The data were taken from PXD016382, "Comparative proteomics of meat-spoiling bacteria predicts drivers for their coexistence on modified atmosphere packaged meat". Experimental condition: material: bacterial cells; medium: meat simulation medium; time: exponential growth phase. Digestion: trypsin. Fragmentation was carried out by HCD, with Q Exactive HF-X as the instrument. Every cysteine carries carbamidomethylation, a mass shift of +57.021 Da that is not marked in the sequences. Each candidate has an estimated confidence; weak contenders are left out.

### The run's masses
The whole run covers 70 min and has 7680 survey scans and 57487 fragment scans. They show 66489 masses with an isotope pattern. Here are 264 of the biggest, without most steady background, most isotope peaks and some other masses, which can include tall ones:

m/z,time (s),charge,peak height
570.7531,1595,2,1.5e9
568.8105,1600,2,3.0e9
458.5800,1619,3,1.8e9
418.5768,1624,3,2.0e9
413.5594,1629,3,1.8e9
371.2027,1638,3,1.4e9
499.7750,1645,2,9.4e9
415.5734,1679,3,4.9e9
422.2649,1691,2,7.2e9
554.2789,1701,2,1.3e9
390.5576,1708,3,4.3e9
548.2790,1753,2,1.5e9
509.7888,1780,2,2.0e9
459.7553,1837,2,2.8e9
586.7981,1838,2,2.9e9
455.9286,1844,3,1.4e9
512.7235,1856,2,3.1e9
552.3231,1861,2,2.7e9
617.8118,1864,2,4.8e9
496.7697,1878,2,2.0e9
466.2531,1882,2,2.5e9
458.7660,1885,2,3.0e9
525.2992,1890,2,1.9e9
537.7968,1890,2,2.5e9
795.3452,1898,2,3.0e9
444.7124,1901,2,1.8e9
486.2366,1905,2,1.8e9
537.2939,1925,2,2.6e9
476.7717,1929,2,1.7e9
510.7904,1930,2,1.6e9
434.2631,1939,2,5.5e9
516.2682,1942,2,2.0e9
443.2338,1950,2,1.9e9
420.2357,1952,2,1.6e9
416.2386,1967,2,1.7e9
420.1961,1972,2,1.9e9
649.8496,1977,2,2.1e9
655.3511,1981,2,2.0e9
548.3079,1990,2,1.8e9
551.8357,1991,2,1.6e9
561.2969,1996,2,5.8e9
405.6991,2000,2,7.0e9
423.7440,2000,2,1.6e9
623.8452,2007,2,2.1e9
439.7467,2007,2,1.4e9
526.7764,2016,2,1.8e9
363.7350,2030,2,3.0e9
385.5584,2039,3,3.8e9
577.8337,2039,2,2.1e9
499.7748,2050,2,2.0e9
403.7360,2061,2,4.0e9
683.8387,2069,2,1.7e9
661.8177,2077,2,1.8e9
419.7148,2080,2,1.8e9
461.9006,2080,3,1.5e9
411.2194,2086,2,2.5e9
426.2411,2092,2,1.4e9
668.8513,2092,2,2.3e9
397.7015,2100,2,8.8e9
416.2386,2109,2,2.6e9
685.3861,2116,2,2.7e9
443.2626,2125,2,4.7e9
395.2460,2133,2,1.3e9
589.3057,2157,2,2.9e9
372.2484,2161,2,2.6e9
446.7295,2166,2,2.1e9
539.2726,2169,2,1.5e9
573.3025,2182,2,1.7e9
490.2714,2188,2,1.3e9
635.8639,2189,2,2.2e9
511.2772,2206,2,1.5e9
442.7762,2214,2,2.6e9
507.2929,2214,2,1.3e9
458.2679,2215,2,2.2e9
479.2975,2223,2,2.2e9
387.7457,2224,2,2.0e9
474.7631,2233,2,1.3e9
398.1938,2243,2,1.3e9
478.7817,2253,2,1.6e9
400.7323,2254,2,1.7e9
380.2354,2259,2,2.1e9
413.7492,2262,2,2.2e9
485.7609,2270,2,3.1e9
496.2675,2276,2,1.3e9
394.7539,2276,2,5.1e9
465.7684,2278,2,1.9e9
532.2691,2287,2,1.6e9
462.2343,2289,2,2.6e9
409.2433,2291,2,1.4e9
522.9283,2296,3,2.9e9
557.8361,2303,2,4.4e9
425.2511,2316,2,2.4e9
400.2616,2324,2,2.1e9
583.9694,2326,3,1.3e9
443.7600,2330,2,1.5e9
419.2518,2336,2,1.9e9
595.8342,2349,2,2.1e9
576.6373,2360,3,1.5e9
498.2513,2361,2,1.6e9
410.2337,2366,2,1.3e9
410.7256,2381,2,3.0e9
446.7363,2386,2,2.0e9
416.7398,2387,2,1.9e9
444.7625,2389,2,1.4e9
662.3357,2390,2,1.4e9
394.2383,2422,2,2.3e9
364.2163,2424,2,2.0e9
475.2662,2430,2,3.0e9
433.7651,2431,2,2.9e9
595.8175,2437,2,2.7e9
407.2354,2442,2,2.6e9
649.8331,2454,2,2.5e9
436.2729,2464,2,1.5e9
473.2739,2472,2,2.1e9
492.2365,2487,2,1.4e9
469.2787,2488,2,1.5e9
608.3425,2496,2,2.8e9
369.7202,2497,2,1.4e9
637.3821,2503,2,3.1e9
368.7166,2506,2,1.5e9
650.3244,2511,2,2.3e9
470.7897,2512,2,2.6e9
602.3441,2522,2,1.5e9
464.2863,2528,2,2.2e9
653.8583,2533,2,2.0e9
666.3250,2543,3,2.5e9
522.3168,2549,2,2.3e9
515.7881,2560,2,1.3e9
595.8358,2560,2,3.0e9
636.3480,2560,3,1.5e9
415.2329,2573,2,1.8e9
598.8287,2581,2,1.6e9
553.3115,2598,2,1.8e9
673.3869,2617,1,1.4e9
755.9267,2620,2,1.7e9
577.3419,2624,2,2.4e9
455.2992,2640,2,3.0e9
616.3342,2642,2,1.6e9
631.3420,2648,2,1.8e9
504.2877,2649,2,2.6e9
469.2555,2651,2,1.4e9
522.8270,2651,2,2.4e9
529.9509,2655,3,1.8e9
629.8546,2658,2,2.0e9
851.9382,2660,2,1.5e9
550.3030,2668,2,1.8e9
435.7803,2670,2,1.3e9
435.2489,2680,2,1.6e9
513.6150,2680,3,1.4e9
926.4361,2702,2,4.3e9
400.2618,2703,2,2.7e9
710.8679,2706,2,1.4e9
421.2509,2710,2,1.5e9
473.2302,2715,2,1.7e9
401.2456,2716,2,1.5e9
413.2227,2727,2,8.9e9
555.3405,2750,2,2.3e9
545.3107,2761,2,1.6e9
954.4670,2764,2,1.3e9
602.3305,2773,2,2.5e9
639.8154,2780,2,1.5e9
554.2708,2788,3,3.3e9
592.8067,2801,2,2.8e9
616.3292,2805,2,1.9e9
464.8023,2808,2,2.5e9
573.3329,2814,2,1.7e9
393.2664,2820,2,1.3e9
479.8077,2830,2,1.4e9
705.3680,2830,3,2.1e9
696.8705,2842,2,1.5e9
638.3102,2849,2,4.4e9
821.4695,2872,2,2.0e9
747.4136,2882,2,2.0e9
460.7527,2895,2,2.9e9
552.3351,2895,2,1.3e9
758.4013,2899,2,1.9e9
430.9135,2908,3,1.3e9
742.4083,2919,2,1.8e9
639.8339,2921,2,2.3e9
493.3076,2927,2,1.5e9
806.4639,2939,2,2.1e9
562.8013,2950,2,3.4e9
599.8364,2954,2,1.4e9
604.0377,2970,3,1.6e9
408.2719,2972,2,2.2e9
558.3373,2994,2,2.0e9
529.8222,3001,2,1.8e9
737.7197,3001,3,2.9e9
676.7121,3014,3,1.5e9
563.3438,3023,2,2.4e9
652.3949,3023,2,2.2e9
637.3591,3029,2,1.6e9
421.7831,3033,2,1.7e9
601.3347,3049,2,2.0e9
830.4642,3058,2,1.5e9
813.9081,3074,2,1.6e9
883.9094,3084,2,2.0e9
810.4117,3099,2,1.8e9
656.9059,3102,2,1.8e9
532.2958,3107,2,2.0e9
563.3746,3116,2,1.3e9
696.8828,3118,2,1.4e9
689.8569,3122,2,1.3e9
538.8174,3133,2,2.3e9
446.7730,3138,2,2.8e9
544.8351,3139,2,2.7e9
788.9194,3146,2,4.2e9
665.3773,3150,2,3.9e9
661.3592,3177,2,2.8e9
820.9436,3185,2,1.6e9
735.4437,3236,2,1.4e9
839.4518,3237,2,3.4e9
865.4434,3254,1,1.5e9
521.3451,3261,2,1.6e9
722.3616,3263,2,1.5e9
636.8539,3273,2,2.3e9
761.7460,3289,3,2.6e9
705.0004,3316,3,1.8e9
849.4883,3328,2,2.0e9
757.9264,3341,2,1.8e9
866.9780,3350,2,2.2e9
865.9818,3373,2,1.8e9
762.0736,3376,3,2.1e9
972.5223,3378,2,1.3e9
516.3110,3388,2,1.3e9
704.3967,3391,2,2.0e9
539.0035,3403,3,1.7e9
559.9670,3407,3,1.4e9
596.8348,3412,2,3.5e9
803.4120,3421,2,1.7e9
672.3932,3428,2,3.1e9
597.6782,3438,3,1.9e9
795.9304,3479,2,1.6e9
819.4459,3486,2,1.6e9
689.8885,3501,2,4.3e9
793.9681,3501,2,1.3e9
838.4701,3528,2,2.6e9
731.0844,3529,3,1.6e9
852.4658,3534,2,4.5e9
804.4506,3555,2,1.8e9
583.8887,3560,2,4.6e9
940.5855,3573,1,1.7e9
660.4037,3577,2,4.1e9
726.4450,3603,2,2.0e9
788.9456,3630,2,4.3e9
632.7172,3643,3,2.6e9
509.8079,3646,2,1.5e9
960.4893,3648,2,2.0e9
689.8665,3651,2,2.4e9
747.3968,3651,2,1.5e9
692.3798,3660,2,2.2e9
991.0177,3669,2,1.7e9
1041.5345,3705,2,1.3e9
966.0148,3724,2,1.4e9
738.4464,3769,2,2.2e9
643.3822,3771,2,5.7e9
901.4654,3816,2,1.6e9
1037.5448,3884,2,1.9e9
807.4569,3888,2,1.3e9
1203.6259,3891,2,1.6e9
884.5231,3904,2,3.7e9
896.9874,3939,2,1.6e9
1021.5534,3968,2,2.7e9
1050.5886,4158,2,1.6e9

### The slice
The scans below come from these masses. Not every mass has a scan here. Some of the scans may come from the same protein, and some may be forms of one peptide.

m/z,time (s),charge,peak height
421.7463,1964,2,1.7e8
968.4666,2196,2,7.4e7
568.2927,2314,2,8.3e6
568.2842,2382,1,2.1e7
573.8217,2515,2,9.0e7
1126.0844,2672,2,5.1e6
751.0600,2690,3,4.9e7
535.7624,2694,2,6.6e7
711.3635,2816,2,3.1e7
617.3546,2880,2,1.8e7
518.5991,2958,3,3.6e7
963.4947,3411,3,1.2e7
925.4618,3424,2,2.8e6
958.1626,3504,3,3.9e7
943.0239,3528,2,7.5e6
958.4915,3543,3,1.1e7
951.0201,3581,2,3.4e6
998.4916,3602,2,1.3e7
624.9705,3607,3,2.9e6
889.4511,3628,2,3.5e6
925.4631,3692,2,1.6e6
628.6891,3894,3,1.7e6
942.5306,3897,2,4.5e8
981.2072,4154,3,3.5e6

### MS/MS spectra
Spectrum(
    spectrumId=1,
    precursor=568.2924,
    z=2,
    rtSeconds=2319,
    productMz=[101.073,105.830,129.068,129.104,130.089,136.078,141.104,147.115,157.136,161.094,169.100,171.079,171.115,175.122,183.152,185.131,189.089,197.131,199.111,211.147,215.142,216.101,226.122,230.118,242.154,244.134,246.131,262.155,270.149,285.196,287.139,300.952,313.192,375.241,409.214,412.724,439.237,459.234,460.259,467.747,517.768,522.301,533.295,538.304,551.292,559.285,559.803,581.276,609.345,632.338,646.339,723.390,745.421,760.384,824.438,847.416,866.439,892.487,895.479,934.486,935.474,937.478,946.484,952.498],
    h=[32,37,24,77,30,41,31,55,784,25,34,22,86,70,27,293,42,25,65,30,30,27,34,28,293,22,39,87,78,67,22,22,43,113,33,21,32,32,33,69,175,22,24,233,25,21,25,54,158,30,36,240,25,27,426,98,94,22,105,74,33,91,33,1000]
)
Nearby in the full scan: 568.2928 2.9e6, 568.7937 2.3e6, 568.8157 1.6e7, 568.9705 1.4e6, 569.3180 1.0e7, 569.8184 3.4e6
Putative IDs:
1) TPASQELFDK: 85%
Protein: UPF0342 protein BTBSAS_90085 (yheA, A0A1D2L2L8)
Matched peaks: {"y1": 147.115, "y3": 409.214, "y4": 522.301, "y7": 866.439, "y8": 937.478, "y9^2": 517.768, "b2": 199.111, "b3": 270.149, "y1-18": 129.104, "y1-17": 130.089, "y2-18": 244.134, "a2": 171.115, "a3": 242.154, "prec-18^2": 559.285, "immonium Q": 101.073}

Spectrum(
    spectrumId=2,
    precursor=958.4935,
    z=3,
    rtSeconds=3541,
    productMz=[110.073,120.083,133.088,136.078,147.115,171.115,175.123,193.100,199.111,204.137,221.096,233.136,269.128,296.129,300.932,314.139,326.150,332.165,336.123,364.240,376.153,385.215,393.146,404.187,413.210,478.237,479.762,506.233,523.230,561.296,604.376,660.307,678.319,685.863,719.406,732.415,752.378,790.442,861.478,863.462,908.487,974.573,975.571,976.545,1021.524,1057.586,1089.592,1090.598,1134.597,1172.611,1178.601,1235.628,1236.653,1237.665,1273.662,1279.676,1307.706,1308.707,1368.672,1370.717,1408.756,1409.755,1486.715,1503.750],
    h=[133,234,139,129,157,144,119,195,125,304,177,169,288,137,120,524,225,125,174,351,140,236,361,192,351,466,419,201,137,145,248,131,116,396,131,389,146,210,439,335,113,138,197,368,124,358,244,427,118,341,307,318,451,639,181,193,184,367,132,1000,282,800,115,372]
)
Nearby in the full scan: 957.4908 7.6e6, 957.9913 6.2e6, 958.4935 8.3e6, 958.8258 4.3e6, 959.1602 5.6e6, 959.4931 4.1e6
Putative IDs:
1) LLHPDGVMLSN[+0.9840]GPGNPTDVPEALEMIR: 85%
Protein: Carbamoyl phosphate synthase small chain (pyrAA, A0A1D2JX70)
Matched peaks: {"y1": 175.123, "y8^2": 479.762, "y9": 1057.586, "y10": 1172.611, "y11": 1273.662, "y12": 1370.717, "y12^2": 685.863, "b3": 364.240, "b7": 732.415, "b8": 863.462, "b9": 976.545, "b11": 1178.601, "b12": 1235.628, "b15": 1503.750, "b15^2": 752.378, "b15-17": 1486.715, "internal PGN": 269.128, "internal PTD-18": 296.129, "internal PTD": 314.139, "internal GPGN": 326.150, "internal PTDV": 413.210, "immonium H": 110.073}

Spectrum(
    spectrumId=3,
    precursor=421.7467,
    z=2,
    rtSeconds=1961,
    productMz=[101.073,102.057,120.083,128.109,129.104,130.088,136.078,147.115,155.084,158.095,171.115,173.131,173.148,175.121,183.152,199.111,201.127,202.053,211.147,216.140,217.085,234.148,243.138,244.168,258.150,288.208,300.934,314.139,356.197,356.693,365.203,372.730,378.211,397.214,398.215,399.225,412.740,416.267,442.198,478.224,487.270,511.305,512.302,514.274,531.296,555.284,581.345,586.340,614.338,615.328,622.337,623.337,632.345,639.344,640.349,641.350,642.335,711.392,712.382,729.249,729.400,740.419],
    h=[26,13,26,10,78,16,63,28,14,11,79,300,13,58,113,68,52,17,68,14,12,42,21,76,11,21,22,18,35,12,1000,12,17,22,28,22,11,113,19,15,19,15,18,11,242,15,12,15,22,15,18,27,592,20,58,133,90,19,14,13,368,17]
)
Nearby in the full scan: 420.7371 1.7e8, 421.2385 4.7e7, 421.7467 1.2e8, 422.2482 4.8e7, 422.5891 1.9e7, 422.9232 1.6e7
Putative IDs:
1) LPTDQIR: 99%
Protein: Carbamoyl phosphate synthase small chain (pyrAA, A0A1D2JX70)
Matched peaks: {"y1": 175.121, "y2": 288.208, "y3": 416.267, "y4": 531.296, "y5": 632.345, "y6": 729.400, "y6^2": 365.203, "b2": 211.147, "b5": 555.284, "y1-17": 158.095, "y4-17": 514.274, "y5-18": 614.338, "y6-18": 711.392, "y6-18^2": 356.197, "y6-17^2": 356.693, "a2": 183.152, "prec-18^2": 412.740, "internal PT-28": 171.115, "internal PT": 199.111, "internal TD": 217.085, "internal PTD": 314.139, "internal PTDQ": 442.198, "immonium Q": 101.073}

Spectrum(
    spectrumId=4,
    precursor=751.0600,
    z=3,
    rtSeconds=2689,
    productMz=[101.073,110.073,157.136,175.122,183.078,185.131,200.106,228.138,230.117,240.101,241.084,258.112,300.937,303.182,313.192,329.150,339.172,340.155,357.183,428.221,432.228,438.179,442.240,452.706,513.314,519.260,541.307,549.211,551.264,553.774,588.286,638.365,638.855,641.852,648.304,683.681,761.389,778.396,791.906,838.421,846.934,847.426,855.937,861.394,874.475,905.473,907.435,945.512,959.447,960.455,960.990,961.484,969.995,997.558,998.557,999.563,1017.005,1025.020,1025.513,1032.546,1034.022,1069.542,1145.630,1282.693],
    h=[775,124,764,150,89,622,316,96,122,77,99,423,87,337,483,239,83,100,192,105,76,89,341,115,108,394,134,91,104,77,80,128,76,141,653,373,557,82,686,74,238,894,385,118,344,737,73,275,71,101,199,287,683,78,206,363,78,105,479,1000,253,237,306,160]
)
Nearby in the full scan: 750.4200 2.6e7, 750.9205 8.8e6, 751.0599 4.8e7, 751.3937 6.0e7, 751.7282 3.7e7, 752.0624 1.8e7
Putative IDs:
1) LAQEVQGNEHISALIESEQR: 99%
Protein: UPF0342 protein BTBSAS_90085 (yheA, A0A1D2L2L8)
Matched peaks: {"y1": 175.122, "y2": 303.182, "y3": 432.228, "y4": 519.260, "y5": 648.304, "y6": 761.389, "y7": 874.475, "y8": 945.512, "y9": 1032.546, "y10": 1145.630, "y11": 1282.693, "y11^2": 641.852, "y14^2": 791.906, "y15^2": 855.937, "y16^2": 905.473, "y17^2": 969.995, "y18^2": 1034.022, "y19^2": 1069.542, "b2": 185.131, "b3": 313.192, "b4": 442.240, "b5": 541.307, "b10^2": 553.774, "y15-18^2": 846.934, "y15-17^2": 847.426, "y17-18^2": 960.990, "y17-17^2": 961.484, "y18-18^2": 1025.020, "y18-17^2": 1025.513, "a2": 157.136, "a5": 513.314, "internal AQ": 200.106, "internal VQ": 228.138, "internal QE-28": 230.117, "internal QE-18": 240.101, "internal QE": 258.112, "internal AQE": 329.150, "internal QEV-18": 339.172, "internal QEV": 357.183, "internal AQEV": 428.221, "internal GNEH": 438.179, "immonium Q": 101.073, "immonium H": 110.073}

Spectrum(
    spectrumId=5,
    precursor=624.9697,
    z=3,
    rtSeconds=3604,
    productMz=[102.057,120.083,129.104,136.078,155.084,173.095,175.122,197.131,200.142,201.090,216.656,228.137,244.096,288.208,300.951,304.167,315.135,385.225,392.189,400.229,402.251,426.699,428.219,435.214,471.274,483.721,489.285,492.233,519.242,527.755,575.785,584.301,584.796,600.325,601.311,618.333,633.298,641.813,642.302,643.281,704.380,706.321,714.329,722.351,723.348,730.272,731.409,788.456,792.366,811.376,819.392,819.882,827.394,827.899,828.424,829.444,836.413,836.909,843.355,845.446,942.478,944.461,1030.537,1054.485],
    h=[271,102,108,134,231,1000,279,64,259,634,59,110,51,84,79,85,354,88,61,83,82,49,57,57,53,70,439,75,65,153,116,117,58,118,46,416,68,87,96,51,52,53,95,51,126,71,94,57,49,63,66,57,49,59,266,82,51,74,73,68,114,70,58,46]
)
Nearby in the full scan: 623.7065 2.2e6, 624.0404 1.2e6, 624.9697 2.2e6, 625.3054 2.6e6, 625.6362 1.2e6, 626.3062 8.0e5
Putative IDs:
1) AENLYDIANNLESNLR + an aluminium ion in place of three protons (+23.958 Da) (site open): 90%
Protein: UPF0342 protein BTBSAS_90085 (yheA, A0A1D2L2L8)
Matched peaks: {"y1": 175.122, "y2": 288.208, "y3": 402.251, "y4": 489.285, "y5": 618.333, "y6": 731.409, "y7": 845.446, "y9": 1030.537, "y11^2": 641.813, "y12^2": 723.348, "y14^2": 836.909, "b2": 201.090, "b3": 315.135, "b4": 428.219, "b6": 730.272, "b7": 843.355, "y3-17": 385.225, "y4-18": 471.274, "y5-18": 600.325, "y5-17": 601.311, "y7-17": 828.424, "y8-17": 942.478, "y11-17^2": 633.298, "y12-18^2": 714.329, "y14-18^2": 827.899, "a2": 173.095, "internal NL-28": 200.142, "internal NL": 228.137, "internal EN": 244.096, "immonium E": 102.057, "immonium Y": 136.078}

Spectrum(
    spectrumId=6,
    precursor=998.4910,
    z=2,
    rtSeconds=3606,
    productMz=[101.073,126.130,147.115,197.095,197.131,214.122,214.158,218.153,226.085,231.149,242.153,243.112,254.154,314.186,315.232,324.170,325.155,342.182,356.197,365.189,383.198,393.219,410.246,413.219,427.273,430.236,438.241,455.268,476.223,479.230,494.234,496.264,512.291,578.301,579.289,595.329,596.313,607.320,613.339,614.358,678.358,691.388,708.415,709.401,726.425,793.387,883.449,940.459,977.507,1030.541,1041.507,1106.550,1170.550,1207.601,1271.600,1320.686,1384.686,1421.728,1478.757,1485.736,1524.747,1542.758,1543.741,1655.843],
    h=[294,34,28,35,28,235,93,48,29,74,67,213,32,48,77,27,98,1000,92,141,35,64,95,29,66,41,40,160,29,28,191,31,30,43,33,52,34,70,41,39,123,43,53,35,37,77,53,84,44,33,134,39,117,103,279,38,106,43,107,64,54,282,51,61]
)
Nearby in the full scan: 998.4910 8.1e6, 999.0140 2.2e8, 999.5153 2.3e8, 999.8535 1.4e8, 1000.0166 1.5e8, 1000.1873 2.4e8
Putative IDs:
1) M[+15.9949]AENLYDIANNLESNLR: 60%
Protein: UPF0342 protein BTBSAS_90085 (yheA, A0A1D2L2L8), if the peptide is right
Matched peaks: {"y9": 1030.541, "y12": 1421.728}

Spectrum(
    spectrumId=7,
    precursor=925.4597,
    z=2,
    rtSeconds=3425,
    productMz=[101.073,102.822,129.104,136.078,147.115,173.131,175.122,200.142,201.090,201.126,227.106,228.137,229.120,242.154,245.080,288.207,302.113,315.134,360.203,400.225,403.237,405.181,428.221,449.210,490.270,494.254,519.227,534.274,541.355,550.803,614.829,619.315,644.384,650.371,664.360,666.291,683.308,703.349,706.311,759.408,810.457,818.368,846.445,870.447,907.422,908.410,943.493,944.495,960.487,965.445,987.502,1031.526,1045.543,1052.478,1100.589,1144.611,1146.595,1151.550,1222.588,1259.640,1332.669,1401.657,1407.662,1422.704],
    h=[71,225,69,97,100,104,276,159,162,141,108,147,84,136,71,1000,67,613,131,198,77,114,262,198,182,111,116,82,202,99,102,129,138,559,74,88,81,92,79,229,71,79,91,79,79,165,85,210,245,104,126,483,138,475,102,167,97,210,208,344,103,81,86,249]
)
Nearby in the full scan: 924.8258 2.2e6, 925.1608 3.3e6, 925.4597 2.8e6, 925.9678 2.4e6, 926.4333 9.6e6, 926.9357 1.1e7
Against scan 5, this peptide measures about 22.98 Da lighter. Shared peaks include that scan's b2, b3, b4, y1 and y2.
Putative IDs:
1) AENLYDIANNLESN[+0.9840]LR: 99%
Protein: UPF0342 protein BTBSAS_90085 (yheA, A0A1D2L2L8)
Matched peaks: {"y1": 175.122, "y2": 288.207, "y3": 403.237, "y4": 490.270, "y5": 619.315, "y7": 846.445, "y8": 960.487, "y9": 1031.526, "y10": 1144.611, "y11": 1259.640, "y12": 1422.704, "b2": 201.090, "b3": 315.134, "b4": 428.221, "b6": 706.311, "y12-17^2": 703.349, "a4": 400.225, "internal NL-28": 200.142, "internal DI-28": 201.126, "internal NL": 228.137, "internal DI": 229.120, "immonium Y": 136.078}

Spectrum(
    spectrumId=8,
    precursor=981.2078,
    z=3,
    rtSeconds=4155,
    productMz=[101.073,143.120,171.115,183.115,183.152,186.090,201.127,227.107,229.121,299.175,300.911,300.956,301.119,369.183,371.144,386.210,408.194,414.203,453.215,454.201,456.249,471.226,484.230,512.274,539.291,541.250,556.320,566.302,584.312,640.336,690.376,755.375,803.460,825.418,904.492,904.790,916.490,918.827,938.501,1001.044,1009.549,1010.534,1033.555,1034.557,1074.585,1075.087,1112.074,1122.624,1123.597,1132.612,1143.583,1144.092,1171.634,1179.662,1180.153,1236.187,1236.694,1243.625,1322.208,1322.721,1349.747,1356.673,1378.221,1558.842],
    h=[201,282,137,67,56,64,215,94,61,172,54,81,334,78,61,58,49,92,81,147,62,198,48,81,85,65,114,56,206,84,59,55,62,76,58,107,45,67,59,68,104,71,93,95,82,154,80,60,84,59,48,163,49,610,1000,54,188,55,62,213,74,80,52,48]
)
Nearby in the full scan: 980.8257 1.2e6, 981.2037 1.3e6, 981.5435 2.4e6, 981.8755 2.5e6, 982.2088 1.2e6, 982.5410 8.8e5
Putative IDs:
1) GIQGDIPIFGICLGHQLIALANGATTYK: 90%
Protein: Carbamoyl phosphate synthase small chain (pyrAA, A0A1D2JX70)
Matched peaks: {"y4": 512.274, "y6": 640.336, "y8": 825.418, "y9": 938.501, "y10": 1009.549, "y11": 1122.624, "y19^2": 1001.044, "y20^2": 1074.585, "y22^2": 1179.662, "y23^2": 1236.187, "y25^2": 1322.208, "b2": 171.115, "b3": 299.175, "b5": 471.226, "b6": 584.312, "b23^2": 1180.153, "y7-17^2": 369.183, "b5-18": 453.215, "b5-17": 454.201, "b6-18": 566.302, "b23-17^2": 1171.634, "a2": 143.120, "internal QG": 186.090, "internal DI-28": 201.127, "internal DI": 229.121, "internal QGD": 301.119, "internal IQGD": 414.203, "immonium Q": 101.073, "y20^2+i": 1075.087}

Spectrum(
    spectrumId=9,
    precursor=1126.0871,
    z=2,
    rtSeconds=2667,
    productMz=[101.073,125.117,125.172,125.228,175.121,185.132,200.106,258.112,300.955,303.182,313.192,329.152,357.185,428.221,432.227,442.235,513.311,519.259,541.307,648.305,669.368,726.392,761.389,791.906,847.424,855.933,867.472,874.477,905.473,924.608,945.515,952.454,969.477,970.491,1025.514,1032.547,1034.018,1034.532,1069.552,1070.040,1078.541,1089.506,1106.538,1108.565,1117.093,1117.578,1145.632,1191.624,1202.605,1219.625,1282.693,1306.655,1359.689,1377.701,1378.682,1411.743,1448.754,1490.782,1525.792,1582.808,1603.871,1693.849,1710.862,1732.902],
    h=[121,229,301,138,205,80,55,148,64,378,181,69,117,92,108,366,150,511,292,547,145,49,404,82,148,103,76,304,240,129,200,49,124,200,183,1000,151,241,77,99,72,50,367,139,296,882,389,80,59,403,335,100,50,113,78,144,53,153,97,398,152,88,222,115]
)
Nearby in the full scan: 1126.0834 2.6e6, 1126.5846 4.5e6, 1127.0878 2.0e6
The same neutral mass as scan 4, in a different charge state and at about the same time. Shared peaks include scan 4's y9, y10, y11, y14^2, y15^2, y16^2, y18^2 and y19^2.
Putative IDs:
1) LAQEVQGNEHISALIESEQR: 99%
Protein: UPF0342 protein BTBSAS_90085 (yheA, A0A1D2L2L8)
Matched peaks: {"y1": 175.121, "y2": 303.182, "y3": 432.227, "y4": 519.259, "y5": 648.305, "y6": 761.389, "y7": 874.477, "y8": 945.515, "y9": 1032.547, "y10": 1145.632, "y11": 1282.693, "y12": 1411.743, "y13": 1525.792, "y14": 1582.808, "y14^2": 791.906, "y15": 1710.862, "y15^2": 855.933, "y16^2": 905.473, "y18^2": 1034.018, "y19^2": 1069.552, "b2": 185.132, "b3": 313.192, "b4": 442.235, "b5": 541.307, "b6": 669.368, "b7": 726.392, "b9": 969.477, "b10": 1106.538, "b11": 1219.625, "b12": 1306.655, "b13": 1377.701, "b14": 1490.782, "b15": 1603.871, "b16": 1732.902, "y15-17": 1693.849, "y15-17^2": 847.424, "y18-17^2": 1025.514, "b9-17": 952.454, "b10-17": 1089.506, "b11-17": 1202.605, "b13-18": 1359.689, "a5": 513.311, "a10": 1078.541, "a11": 1191.624, "prec-17^2": 1117.578, "internal AQ": 200.106, "internal QE": 258.112, "internal AQE": 329.152, "internal QEV": 357.185, "internal AQEV": 428.221, "immonium Q": 101.073}

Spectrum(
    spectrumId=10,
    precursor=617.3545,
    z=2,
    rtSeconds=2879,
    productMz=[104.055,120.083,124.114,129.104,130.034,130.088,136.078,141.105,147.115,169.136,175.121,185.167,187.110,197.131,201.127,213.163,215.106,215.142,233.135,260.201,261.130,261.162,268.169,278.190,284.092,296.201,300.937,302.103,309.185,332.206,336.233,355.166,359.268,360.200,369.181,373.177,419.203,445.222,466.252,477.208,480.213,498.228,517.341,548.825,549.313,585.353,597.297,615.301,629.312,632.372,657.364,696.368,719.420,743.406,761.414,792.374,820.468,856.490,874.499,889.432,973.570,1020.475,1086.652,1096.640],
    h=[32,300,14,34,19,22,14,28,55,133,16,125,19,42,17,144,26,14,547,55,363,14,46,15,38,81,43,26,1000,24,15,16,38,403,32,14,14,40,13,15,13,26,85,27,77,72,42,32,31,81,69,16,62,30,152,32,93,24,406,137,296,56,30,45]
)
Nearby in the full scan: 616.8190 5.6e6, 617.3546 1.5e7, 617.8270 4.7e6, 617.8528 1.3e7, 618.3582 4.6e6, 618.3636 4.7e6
Putative IDs:
1) M[+15.9949]LVLEDGTVLK: 90%
Protein: Carbamoyl phosphate synthase small chain (pyrAA, A0A1D2JX70)
Matched peaks: {"y1": 147.115, "y2": 260.201, "y3": 359.268, "y5": 517.341, "y6": 632.372, "y7": 761.414, "y8": 874.499, "y9": 973.570, "y10": 1086.652, "b2": 261.130, "b3": 360.200, "y1-18": 129.104, "y1-17": 130.088, "y7-18": 743.406, "y8-18": 856.490, "b2-64": 197.131, "b3-64": 296.201, "a2": 233.135, "a3": 332.206, "prec-64^2": 585.353, "internal LV-28": 185.167, "internal TV": 201.127, "internal LV": 213.163, "internal EDG-18": 284.092, "internal EDG": 302.103, "internal DGTV": 373.177, "immonium M": 104.055}

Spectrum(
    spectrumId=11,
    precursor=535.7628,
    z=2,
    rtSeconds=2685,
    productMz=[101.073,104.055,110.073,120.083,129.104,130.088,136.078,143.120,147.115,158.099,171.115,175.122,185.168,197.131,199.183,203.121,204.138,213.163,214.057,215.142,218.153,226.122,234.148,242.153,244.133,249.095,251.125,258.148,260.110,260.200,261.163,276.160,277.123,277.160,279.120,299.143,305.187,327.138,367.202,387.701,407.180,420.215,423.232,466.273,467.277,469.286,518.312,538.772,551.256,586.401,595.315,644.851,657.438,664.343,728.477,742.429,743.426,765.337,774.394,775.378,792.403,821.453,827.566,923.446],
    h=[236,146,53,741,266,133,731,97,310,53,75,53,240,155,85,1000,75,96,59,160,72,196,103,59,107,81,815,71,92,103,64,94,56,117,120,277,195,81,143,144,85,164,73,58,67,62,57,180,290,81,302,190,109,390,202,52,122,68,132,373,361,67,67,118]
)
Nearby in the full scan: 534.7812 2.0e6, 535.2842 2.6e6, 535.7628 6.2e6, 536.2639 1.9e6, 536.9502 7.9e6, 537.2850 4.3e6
Putative IDs:
1) FMQLMDSAK: 99%
Protein: Carbamoyl phosphate synthase small chain (pyrAA, A0A1D2JX70)
Matched peaks: {"y1": 147.115, "y2": 218.153, "y3": 305.187, "y4": 420.215, "y5": 551.256, "y6": 664.343, "y7": 792.403, "y8": 923.446, "b2": 279.120, "b3": 407.180, "y1-18": 129.104, "y1-17": 130.088, "y7-18": 774.394, "y7-17": 775.378, "y7-18^2": 387.701, "a2": 251.125, "internal QL": 242.153, "internal MQ": 260.110, "immonium Q": 101.073, "immonium M": 104.055, "immonium F": 120.083}
Looks chimeric with: GSVVAAGAVVIK (2+, m/z 535.84): b3 244.133, y2 260.200, y6 586.401, y7 657.438, y8 728.477

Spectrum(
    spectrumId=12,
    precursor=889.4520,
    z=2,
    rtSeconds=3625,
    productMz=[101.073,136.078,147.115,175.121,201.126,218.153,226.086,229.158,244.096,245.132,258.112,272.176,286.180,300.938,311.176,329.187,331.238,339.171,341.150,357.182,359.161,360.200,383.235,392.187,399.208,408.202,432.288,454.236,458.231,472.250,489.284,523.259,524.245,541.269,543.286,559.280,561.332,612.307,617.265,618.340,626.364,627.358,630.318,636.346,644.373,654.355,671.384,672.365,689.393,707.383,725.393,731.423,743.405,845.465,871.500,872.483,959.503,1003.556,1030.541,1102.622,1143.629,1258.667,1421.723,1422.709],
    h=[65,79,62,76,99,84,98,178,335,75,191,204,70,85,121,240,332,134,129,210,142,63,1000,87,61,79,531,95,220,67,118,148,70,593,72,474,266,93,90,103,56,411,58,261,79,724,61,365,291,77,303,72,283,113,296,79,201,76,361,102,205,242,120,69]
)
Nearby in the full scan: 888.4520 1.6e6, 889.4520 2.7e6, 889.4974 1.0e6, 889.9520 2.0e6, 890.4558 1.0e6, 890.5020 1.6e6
Relative to scan 5, the neutral mass is about 95.00 Da lighter. Shared peaks include scan 5's y1, y4, y7 and y9.
Putative IDs:
1) ENLYDIANNLESNLR: 99%
Protein: UPF0342 protein BTBSAS_90085 (yheA, A0A1D2L2L8)
Matched peaks: {"y1": 175.121, "y4": 489.284, "y7": 845.465, "y8": 959.503, "y9": 1030.541, "y10": 1143.629, "y11": 1258.667, "y12": 1421.723, "b2": 244.096, "b3": 357.182, "b2-18": 226.086, "b3-18": 339.171, "b5-18": 617.265, "a3": 329.187, "immonium Y": 136.078}

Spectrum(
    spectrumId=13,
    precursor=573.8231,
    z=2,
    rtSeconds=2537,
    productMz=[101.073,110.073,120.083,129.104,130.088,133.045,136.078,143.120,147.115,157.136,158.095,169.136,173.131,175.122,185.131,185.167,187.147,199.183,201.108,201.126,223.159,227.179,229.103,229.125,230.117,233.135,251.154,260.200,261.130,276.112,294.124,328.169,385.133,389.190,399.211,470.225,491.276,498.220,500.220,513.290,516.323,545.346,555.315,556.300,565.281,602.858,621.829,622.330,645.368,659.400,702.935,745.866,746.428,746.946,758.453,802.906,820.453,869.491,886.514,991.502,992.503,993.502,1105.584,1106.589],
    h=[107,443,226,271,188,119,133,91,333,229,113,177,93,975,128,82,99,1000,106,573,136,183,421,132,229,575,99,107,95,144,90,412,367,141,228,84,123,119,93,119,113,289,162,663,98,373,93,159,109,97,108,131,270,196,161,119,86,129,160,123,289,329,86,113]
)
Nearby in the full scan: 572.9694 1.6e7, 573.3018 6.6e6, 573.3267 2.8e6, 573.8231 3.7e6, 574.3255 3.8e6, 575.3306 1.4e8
Putative IDs:
1) M[+15.9949]IQLELQQK: 90%
Protein: UPF0342 protein BTBSAS_90085 (yheA, A0A1D2L2L8)
Matched peaks: {"y1": 147.115, "y4": 516.323, "y5": 645.368, "y6": 758.453, "y7": 886.514, "b2": 261.130, "b3": 389.190, "y1-18": 129.104, "y1-17": 130.088, "y7-17": 869.491, "a2": 233.135, "immonium Q": 101.073}

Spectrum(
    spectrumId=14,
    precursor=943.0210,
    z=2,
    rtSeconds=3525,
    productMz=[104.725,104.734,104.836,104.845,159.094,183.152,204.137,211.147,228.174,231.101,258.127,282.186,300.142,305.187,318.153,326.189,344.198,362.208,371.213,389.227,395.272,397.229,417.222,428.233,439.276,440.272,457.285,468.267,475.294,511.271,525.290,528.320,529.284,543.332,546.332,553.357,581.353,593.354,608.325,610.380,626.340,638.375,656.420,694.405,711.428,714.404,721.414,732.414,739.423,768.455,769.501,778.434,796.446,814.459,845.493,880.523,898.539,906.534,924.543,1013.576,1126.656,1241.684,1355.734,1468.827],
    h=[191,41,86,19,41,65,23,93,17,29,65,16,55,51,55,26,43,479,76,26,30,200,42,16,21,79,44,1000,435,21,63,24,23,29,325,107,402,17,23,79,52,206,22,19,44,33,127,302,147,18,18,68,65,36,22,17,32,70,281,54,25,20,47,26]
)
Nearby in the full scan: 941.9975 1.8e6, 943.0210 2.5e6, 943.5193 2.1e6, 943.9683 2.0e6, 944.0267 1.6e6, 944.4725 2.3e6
Putative IDs:
1) MSVVINDLN[+0.9840]EIITGPLR: 90%
Protein: UPF0342 protein BTBSAS_90085 (yheA, A0A1D2L2L8)
Matched peaks: {"y5": 543.332, "y6": 656.420, "y7": 769.501, "y8": 898.539, "y9": 1013.576, "y10": 1126.656, "y11": 1241.684, "y12": 1355.734, "y13": 1468.827, "b3": 318.153, "b4": 417.222, "y8-18": 880.523, "b3-18": 300.142, "b6-18": 626.340, "a4": 389.227}

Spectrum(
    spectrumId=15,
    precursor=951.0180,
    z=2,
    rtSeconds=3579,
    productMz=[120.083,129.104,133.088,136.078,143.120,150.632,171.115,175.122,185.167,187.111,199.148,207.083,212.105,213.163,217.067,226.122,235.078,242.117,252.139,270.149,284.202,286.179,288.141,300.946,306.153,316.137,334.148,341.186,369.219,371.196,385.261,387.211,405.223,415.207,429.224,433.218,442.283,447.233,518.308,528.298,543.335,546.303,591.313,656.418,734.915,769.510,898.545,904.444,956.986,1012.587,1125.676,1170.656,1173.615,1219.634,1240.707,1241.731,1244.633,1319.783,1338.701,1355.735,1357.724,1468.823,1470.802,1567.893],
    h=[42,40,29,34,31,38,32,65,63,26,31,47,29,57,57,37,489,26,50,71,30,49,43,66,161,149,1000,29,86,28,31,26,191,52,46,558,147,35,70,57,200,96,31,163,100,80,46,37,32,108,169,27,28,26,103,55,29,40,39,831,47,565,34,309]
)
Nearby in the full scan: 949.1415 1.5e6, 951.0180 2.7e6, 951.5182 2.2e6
Relative to scan 14, this peptide measures about 15.99 Da heavier. The peaks in common include that scan's y5, y6, y7, y8, y12 and y13. Shifted by that mass: scan 14's b3 to 334.148, b4 to 433.218.
Putative IDs:
1) M[+15.9949]SVVIN[+0.9840]DLNEIITGPLR: 99%
Protein: UPF0342 protein BTBSAS_90085 (yheA, A0A1D2L2L8)
Matched peaks: {"y1": 175.122, "y3": 385.261, "y4": 442.283, "y5": 543.335, "y6": 656.418, "y7": 769.510, "y8": 898.545, "y9": 1012.587, "y10": 1125.676, "y11": 1240.707, "y12": 1355.735, "y13": 1468.823, "y13^2": 734.915, "y14": 1567.893, "b2": 235.078, "b3": 334.148, "b4": 433.218, "b5": 546.303, "y12-17": 1338.701, "b2-18": 217.067, "b3-64": 270.149, "b3-18": 316.137, "b4-64": 369.219, "b4-18": 415.207, "b5-18": 528.298, "a2": 207.083, "a3": 306.153, "a4": 405.223, "a5": 518.308, "internal VI-28": 185.167, "internal SV": 187.111, "internal VV": 199.148, "internal VI": 213.163, "internal SVV": 286.179}

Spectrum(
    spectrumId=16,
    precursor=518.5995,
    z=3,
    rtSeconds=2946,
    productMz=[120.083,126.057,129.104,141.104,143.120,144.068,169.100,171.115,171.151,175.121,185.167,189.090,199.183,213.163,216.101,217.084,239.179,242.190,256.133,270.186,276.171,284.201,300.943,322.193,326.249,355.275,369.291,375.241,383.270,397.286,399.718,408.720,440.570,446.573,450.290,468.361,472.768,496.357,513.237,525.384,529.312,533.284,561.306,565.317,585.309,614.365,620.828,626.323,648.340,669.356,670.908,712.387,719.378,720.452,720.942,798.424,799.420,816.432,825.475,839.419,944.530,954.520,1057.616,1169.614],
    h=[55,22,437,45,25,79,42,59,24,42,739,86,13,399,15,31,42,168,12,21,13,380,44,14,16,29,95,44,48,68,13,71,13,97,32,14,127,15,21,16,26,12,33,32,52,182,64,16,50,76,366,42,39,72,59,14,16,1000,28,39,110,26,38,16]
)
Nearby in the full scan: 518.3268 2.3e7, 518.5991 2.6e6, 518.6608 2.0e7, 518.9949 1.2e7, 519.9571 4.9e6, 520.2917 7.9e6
Putative IDs:
1) DTPASQELFDKFR: 90%
Protein: UPF0342 protein BTBSAS_90085 (yheA, A0A1D2L2L8)
Matched peaks: {"y1": 175.121, "y2": 322.193, "y3": 450.290, "y4": 565.317, "y5": 712.387, "y6": 825.475, "y7": 954.520, "y9": 1169.614, "y9^2": 585.309, "y10^2": 620.828, "y11^2": 669.356, "y11^3": 446.573, "b2": 217.084, "y8-17^2": 533.284, "a2": 189.090, "immonium F": 120.083}
Looks chimeric with: IVLGLLKPASGEVTR (3+, m/z 518.33): b2 213.163, y2 276.171, b3 326.249, y3 375.241, b4 383.270, b5 496.357, y5 561.306, y6 648.340, y7 719.378, y8 816.432, y9 944.530, y10 1057.616

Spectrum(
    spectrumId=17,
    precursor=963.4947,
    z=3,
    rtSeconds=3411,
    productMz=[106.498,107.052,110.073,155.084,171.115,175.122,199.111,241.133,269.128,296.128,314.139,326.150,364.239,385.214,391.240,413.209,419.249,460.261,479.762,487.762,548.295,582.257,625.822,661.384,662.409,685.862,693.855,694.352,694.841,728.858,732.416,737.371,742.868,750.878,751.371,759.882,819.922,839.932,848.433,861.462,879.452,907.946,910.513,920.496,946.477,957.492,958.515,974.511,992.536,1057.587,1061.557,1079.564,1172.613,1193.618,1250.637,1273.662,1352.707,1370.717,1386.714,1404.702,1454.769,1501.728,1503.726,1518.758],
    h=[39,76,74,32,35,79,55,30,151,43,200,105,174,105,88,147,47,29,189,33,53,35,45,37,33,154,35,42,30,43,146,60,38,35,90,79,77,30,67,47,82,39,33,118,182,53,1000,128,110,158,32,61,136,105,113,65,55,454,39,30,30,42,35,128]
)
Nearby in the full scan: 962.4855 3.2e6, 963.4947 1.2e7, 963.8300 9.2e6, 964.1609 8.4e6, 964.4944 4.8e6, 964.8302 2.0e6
Compared with scan 2, this peptide measures about 15.00 Da heavier. Recurring here: that scan's b7, y1, y8^2, y9, y10, y11, y12 and y12^2. Moved by the same mass, divided by the ion's charge: scan 2's b11 to 1193.618, b12 to 1250.637, b15 to 1518.758, b15^2 to 759.882.
Putative IDs:
1) LLHPDGVM[+15.9949]LSNGPGNPTDVPEALEMIR: 99%
Protein: Carbamoyl phosphate synthase small chain (pyrAA, A0A1D2JX70)
Matched peaks: {"y1": 175.122, "y3": 419.249, "y4": 548.295, "y5": 661.384, "y7": 861.462, "y8": 958.515, "y8^2": 479.762, "y9": 1057.587, "y10": 1172.613, "y11": 1273.662, "y12": 1370.717, "y12^2": 685.862, "y15^2": 819.922, "y16^2": 848.433, "b3": 364.239, "b7": 732.416, "b8": 879.452, "b9": 992.536, "b10": 1079.564, "b11": 1193.618, "b12": 1250.637, "b12^2": 625.822, "b14": 1404.702, "b15": 1518.758, "b15^2": 759.882, "y12-18": 1352.707, "b9-18^2": 487.762, "b10-18": 1061.557, "b14-18": 1386.714, "b14-18^2": 693.855, "b14-17^2": 694.352, "b15-17": 1501.728, "b15-18^2": 750.878, "b15-17^2": 751.371, "prec-18^3": 957.492, "internal GP": 155.084, "internal PT-28": 171.115, "internal PT": 199.111, "internal NGP": 269.128, "internal PTD-18": 296.128, "internal PTD": 314.139, "internal NGPG": 326.150, "internal PTDV": 413.209, "internal PGNPTD": 582.257, "immonium H": 110.073}

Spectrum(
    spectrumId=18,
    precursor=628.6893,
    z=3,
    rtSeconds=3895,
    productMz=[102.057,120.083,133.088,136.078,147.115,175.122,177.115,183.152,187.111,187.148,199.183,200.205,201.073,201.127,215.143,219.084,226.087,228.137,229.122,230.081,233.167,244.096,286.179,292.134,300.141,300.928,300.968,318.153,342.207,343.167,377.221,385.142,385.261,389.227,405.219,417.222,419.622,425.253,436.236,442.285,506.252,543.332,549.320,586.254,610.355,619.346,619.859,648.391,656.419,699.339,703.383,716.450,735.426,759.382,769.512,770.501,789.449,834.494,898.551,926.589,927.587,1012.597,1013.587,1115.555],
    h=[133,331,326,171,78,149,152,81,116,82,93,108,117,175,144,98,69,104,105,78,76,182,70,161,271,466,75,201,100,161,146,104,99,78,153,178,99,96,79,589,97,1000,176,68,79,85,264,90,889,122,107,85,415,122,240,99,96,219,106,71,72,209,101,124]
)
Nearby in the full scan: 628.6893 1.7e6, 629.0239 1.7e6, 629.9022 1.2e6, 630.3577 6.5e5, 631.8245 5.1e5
Compared with scan 14, the neutral mass is about 0.98 Da lighter. The peaks in common include scan 14's b3, b4, y5, y6, y7 and y8. Shifted by that mass: that scan's y9 to 1012.597.
Putative IDs:
1) MSVVINDLNEIITGPLR: 99%
Protein: UPF0342 protein BTBSAS_90085 (yheA, A0A1D2L2L8)
Matched peaks: {"y1": 175.122, "y3": 385.261, "y4": 442.285, "y5": 543.332, "y6": 656.419, "y7": 769.512, "y8": 898.551, "y9": 1012.597, "b2": 219.084, "b3": 318.153, "b4": 417.222, "b7": 759.382, "b10": 1115.555, "y4-17": 425.253, "b2-18": 201.073, "b3-18": 300.141, "a4": 389.227, "internal SVV": 286.179, "internal IND": 343.167, "immonium E": 102.057}

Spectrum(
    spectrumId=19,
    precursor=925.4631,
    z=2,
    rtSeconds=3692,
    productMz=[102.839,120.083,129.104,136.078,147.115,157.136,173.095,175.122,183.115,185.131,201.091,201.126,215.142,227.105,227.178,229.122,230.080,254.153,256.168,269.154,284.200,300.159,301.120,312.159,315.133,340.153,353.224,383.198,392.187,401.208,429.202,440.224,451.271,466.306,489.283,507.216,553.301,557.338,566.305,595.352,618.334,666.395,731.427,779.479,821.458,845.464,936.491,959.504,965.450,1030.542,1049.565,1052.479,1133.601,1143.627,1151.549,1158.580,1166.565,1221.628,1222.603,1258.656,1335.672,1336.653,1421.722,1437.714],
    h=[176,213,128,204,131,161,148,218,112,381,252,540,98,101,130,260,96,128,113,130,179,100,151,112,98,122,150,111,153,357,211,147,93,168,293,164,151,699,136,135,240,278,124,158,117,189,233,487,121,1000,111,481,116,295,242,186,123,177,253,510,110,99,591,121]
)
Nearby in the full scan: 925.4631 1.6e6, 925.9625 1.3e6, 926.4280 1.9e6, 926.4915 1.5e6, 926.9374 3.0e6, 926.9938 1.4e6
Against scan 5, the neutral mass is about 22.98 Da lighter. Recurring here: scan 5's b2, y1, y4, y5, y7 and y9.
Putative IDs:
1) AEN[+0.9840]LYDIANNLESNLR: 75%
Protein: UPF0342 protein BTBSAS_90085 (yheA, A0A1D2L2L8), if the peptide is right
Matched peaks: {"y1": 175.122, "y4": 489.283, "y5": 618.334, "y7": 845.464, "y8": 959.504, "y9": 1030.542, "y10": 1143.627, "y11": 1258.656, "y12": 1421.722, "b2": 201.091, "b4": 429.202, "a2": 173.095, "a4": 401.208, "internal DIA": 300.159, "internal N[+0.9840]LY": 392.187, "internal N[+0.9840]LYD": 507.216, "immonium Y": 136.078}

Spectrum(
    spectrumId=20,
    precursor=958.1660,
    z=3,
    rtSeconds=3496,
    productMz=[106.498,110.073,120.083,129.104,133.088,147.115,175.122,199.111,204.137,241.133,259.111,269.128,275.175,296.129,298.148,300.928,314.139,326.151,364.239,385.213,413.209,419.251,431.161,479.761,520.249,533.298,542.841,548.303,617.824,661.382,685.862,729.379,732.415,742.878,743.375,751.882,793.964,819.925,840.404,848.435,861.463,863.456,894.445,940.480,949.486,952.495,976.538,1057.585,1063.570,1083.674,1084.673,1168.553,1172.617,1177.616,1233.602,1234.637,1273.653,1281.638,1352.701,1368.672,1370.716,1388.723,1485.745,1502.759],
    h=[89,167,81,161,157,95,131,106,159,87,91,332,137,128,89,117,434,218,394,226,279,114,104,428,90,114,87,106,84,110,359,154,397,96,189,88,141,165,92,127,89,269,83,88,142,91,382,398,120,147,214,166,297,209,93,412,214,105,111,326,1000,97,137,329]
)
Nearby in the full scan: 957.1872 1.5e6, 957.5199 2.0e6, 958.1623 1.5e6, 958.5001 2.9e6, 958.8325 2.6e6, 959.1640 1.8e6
Against scan 2, this peptide measures about 0.98 Da lighter. The peaks in common include that scan's b9, y1, y8^2, y9, y10, y11, y12 and y12^2. Moved by the same mass, divided by the ion's charge: scan 2's b11 to 1177.616, b12 to 1234.637, b15 to 1502.759, b15^2 to 751.882.
Putative IDs:
1) LLHPDGVMLSNGPGNPTDVPEALEMIR: 99%
Protein: Carbamoyl phosphate synthase small chain (pyrAA, A0A1D2JX70)
Matched peaks: {"y1": 175.122, "y3": 419.251, "y4": 548.303, "y5": 661.382, "y7": 861.463, "y8^2": 479.761, "y9": 1057.585, "y10": 1172.617, "y11": 1273.653, "y12": 1370.716, "y12^2": 685.862, "y13^2": 742.878, "y15^2": 819.925, "y16^2": 848.435, "b3": 364.239, "b7": 732.415, "b8": 863.456, "b9": 976.538, "b10": 1063.570, "b11": 1177.616, "b12": 1234.637, "b12^2": 617.824, "b14": 1388.723, "b15": 1502.759, "b15^2": 751.882, "y12-18": 1352.701, "b15-17": 1485.745, "b15-17^2": 743.375, "b19-17^2": 949.486, "prec-17^3": 952.495, "internal PT": 199.111, "internal NGP": 269.128, "internal PTD-18": 296.129, "internal PTD": 314.139, "internal NGPG": 326.151, "internal PTDV": 413.209, "immonium H": 110.073}

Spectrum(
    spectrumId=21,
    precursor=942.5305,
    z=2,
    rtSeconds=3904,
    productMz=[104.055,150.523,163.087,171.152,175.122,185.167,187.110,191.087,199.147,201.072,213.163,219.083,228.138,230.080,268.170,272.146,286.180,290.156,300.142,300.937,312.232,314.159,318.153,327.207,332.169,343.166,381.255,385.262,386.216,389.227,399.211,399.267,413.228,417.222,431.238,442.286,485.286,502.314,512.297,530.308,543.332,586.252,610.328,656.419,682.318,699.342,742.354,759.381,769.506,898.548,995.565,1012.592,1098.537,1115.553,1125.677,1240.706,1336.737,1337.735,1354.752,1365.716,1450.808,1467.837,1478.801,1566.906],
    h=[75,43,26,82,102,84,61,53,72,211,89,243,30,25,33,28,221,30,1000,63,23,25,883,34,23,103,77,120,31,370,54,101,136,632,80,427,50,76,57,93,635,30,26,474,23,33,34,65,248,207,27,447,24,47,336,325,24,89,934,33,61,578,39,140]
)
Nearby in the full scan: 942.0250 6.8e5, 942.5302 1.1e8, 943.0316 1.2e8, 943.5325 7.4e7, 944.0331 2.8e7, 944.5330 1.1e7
The same neutral mass as scan 18, at another charge and at about the same time. The peaks in common include scan 18's y1, y3, y4, y5, y6, y7, y8 and y9.
Putative IDs:
1) MSVVINDLNEIITGPLR: 99%
Protein: UPF0342 protein BTBSAS_90085 (yheA, A0A1D2L2L8)
Matched peaks: {"y1": 175.122, "y3": 385.262, "y4": 442.286, "y5": 543.332, "y6": 656.419, "y7": 769.506, "y8": 898.548, "y9": 1012.592, "y10": 1125.677, "y11": 1240.706, "y12": 1354.752, "y13": 1467.837, "y14": 1566.906, "b2": 219.083, "b3": 318.153, "b4": 417.222, "b5": 530.308, "b7": 759.381, "b10": 1115.553, "y9-17": 995.565, "y12-18": 1336.737, "y12-17": 1337.735, "y13-17": 1450.808, "b2-18": 201.072, "b3-18": 300.142, "b4-18": 399.211, "b5-18": 512.297, "b7-17": 742.354, "b10-17": 1098.537, "a2": 191.087, "a3": 290.156, "a4": 389.227, "a5": 502.314, "internal VV-28": 171.152, "internal VI-28": 185.167, "internal SV": 187.110, "internal VV": 199.147, "internal VI": 213.163, "internal IN": 228.138, "internal ND": 230.080, "internal GPL": 268.170, "internal SVV": 286.180, "internal VVI": 312.232, "internal VIN": 327.207, "internal IND": 343.166, "internal SVVI": 399.267, "immonium M": 104.055}

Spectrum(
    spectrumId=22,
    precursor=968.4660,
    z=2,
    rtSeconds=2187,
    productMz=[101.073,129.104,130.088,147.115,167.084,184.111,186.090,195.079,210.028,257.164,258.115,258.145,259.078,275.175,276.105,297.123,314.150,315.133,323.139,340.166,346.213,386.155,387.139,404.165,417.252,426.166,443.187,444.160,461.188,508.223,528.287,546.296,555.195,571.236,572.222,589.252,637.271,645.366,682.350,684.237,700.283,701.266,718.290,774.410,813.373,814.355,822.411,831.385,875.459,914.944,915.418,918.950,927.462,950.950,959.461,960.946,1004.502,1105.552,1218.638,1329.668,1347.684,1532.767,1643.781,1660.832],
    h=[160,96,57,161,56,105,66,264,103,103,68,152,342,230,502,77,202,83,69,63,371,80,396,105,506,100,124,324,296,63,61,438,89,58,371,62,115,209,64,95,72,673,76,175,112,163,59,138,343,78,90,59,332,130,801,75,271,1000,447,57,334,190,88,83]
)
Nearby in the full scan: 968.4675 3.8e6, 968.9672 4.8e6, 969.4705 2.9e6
Putative IDs:
1) QM[+15.9949]QGQEITETEVEAAQK: 99%
Protein: UPF0342 protein BTBSAS_90085 (yheA, A0A1D2L2L8)
Matched peaks: {"y1": 147.115, "y2": 275.175, "y3": 346.213, "y4": 417.252, "y5": 546.296, "y6": 645.366, "y7": 774.410, "y8": 875.459, "y9": 1004.502, "y10": 1105.552, "y11": 1218.638, "y12": 1347.684, "y14": 1532.767, "y15": 1660.832, "b2": 276.105, "b3": 404.165, "b4": 461.188, "b5": 589.252, "b6": 718.290, "b7": 831.385, "y1-18": 129.104, "y1-17": 130.088, "y2-18": 257.164, "y2-17": 258.145, "y5-18": 528.287, "y12-18": 1329.668, "y15-17^2": 822.411, "b2-17": 259.078, "b3-64": 340.166, "b3-18": 386.155, "b3-17": 387.139, "b4-17": 444.160, "b5-18": 571.236, "b5-17": 572.222, "b6-18": 700.283, "b6-17": 701.266, "b7-18": 813.373, "b7-17": 814.355, "a1": 101.073, "prec-18^2": 959.461, "internal QG": 186.090, "internal QE": 258.115, "internal GQE-18": 297.123, "internal QGQ": 314.150, "internal GQE": 315.133}

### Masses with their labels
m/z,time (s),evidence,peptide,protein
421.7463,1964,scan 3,LPTDQIR,pyrAA
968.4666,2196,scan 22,QM[+15.9949]QGQEITETEVEAAQK,yheA
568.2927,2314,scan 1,TPASQELFDK,yheA
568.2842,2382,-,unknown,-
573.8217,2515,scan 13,M[+15.9949]IQLELQQK,yheA
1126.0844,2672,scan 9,LAQEVQGNEHISALIESEQR,yheA
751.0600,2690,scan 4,LAQEVQGNEHISALIESEQR,yheA
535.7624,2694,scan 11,FMQLMDSAK,pyrAA
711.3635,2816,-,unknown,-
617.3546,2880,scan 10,M[+15.9949]LVLEDGTVLK,pyrAA
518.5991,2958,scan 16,DTPASQELFDKFR,yheA
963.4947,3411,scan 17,LLHPDGVM[+15.9949]LSNGPGNPTDVPEALEMIR,pyrAA
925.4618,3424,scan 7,AENLYDIANNLESN[+0.9840]LR,yheA
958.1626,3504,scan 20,LLHPDGVMLSNGPGNPTDVPEALEMIR,pyrAA
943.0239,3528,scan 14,MSVVINDLN[+0.9840]EIITGPLR,yheA
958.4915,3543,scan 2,LLHPDGVMLSN[+0.9840]GPGNPTDVPEALEMIR,pyrAA
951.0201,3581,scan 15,M[+15.9949]SVVIN[+0.9840]DLNEIITGPLR,yheA
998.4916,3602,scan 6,M[+15.9949]AENLYDIANNLESNLR (uncertain),"yheA, if the peptide is right"
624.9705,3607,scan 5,AENLYDIANNLESNLR with an aluminium ion in place of three protons (+23.958 Da) (unlocalised),yheA
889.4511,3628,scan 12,ENLYDIANNLESNLR,yheA
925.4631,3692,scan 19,AEN[+0.9840]LYDIANNLESNLR (uncertain),"yheA, if the peptide is right"
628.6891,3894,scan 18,MSVVINDLNEIITGPLR,yheA
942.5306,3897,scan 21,MSVVINDLNEIITGPLR,yheA
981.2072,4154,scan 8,GIQGDIPIFGICLGHQLIALANGATTYK,pyrAA

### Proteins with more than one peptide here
- Scans 1, 4, 5, 7, 9, 12, 13, 14, 15, 16, 18, 21 and 22: 8 peptides of UPF0342 protein BTBSAS_90085 (yheA, A0A1D2L2L8). These scans cover residues 2-17 and 34-109 of its 119 residues. Scans 6 and 19 may belong here too.
- Scans 2, 3, 8, 10, 11, 17 and 20: 5 peptides of Carbamoyl phosphate synthase small chain (pyrAA, A0A1D2JX70). These scans cover residues 5-15, 150-156, 209-263 and 349-357 of its 363 residues.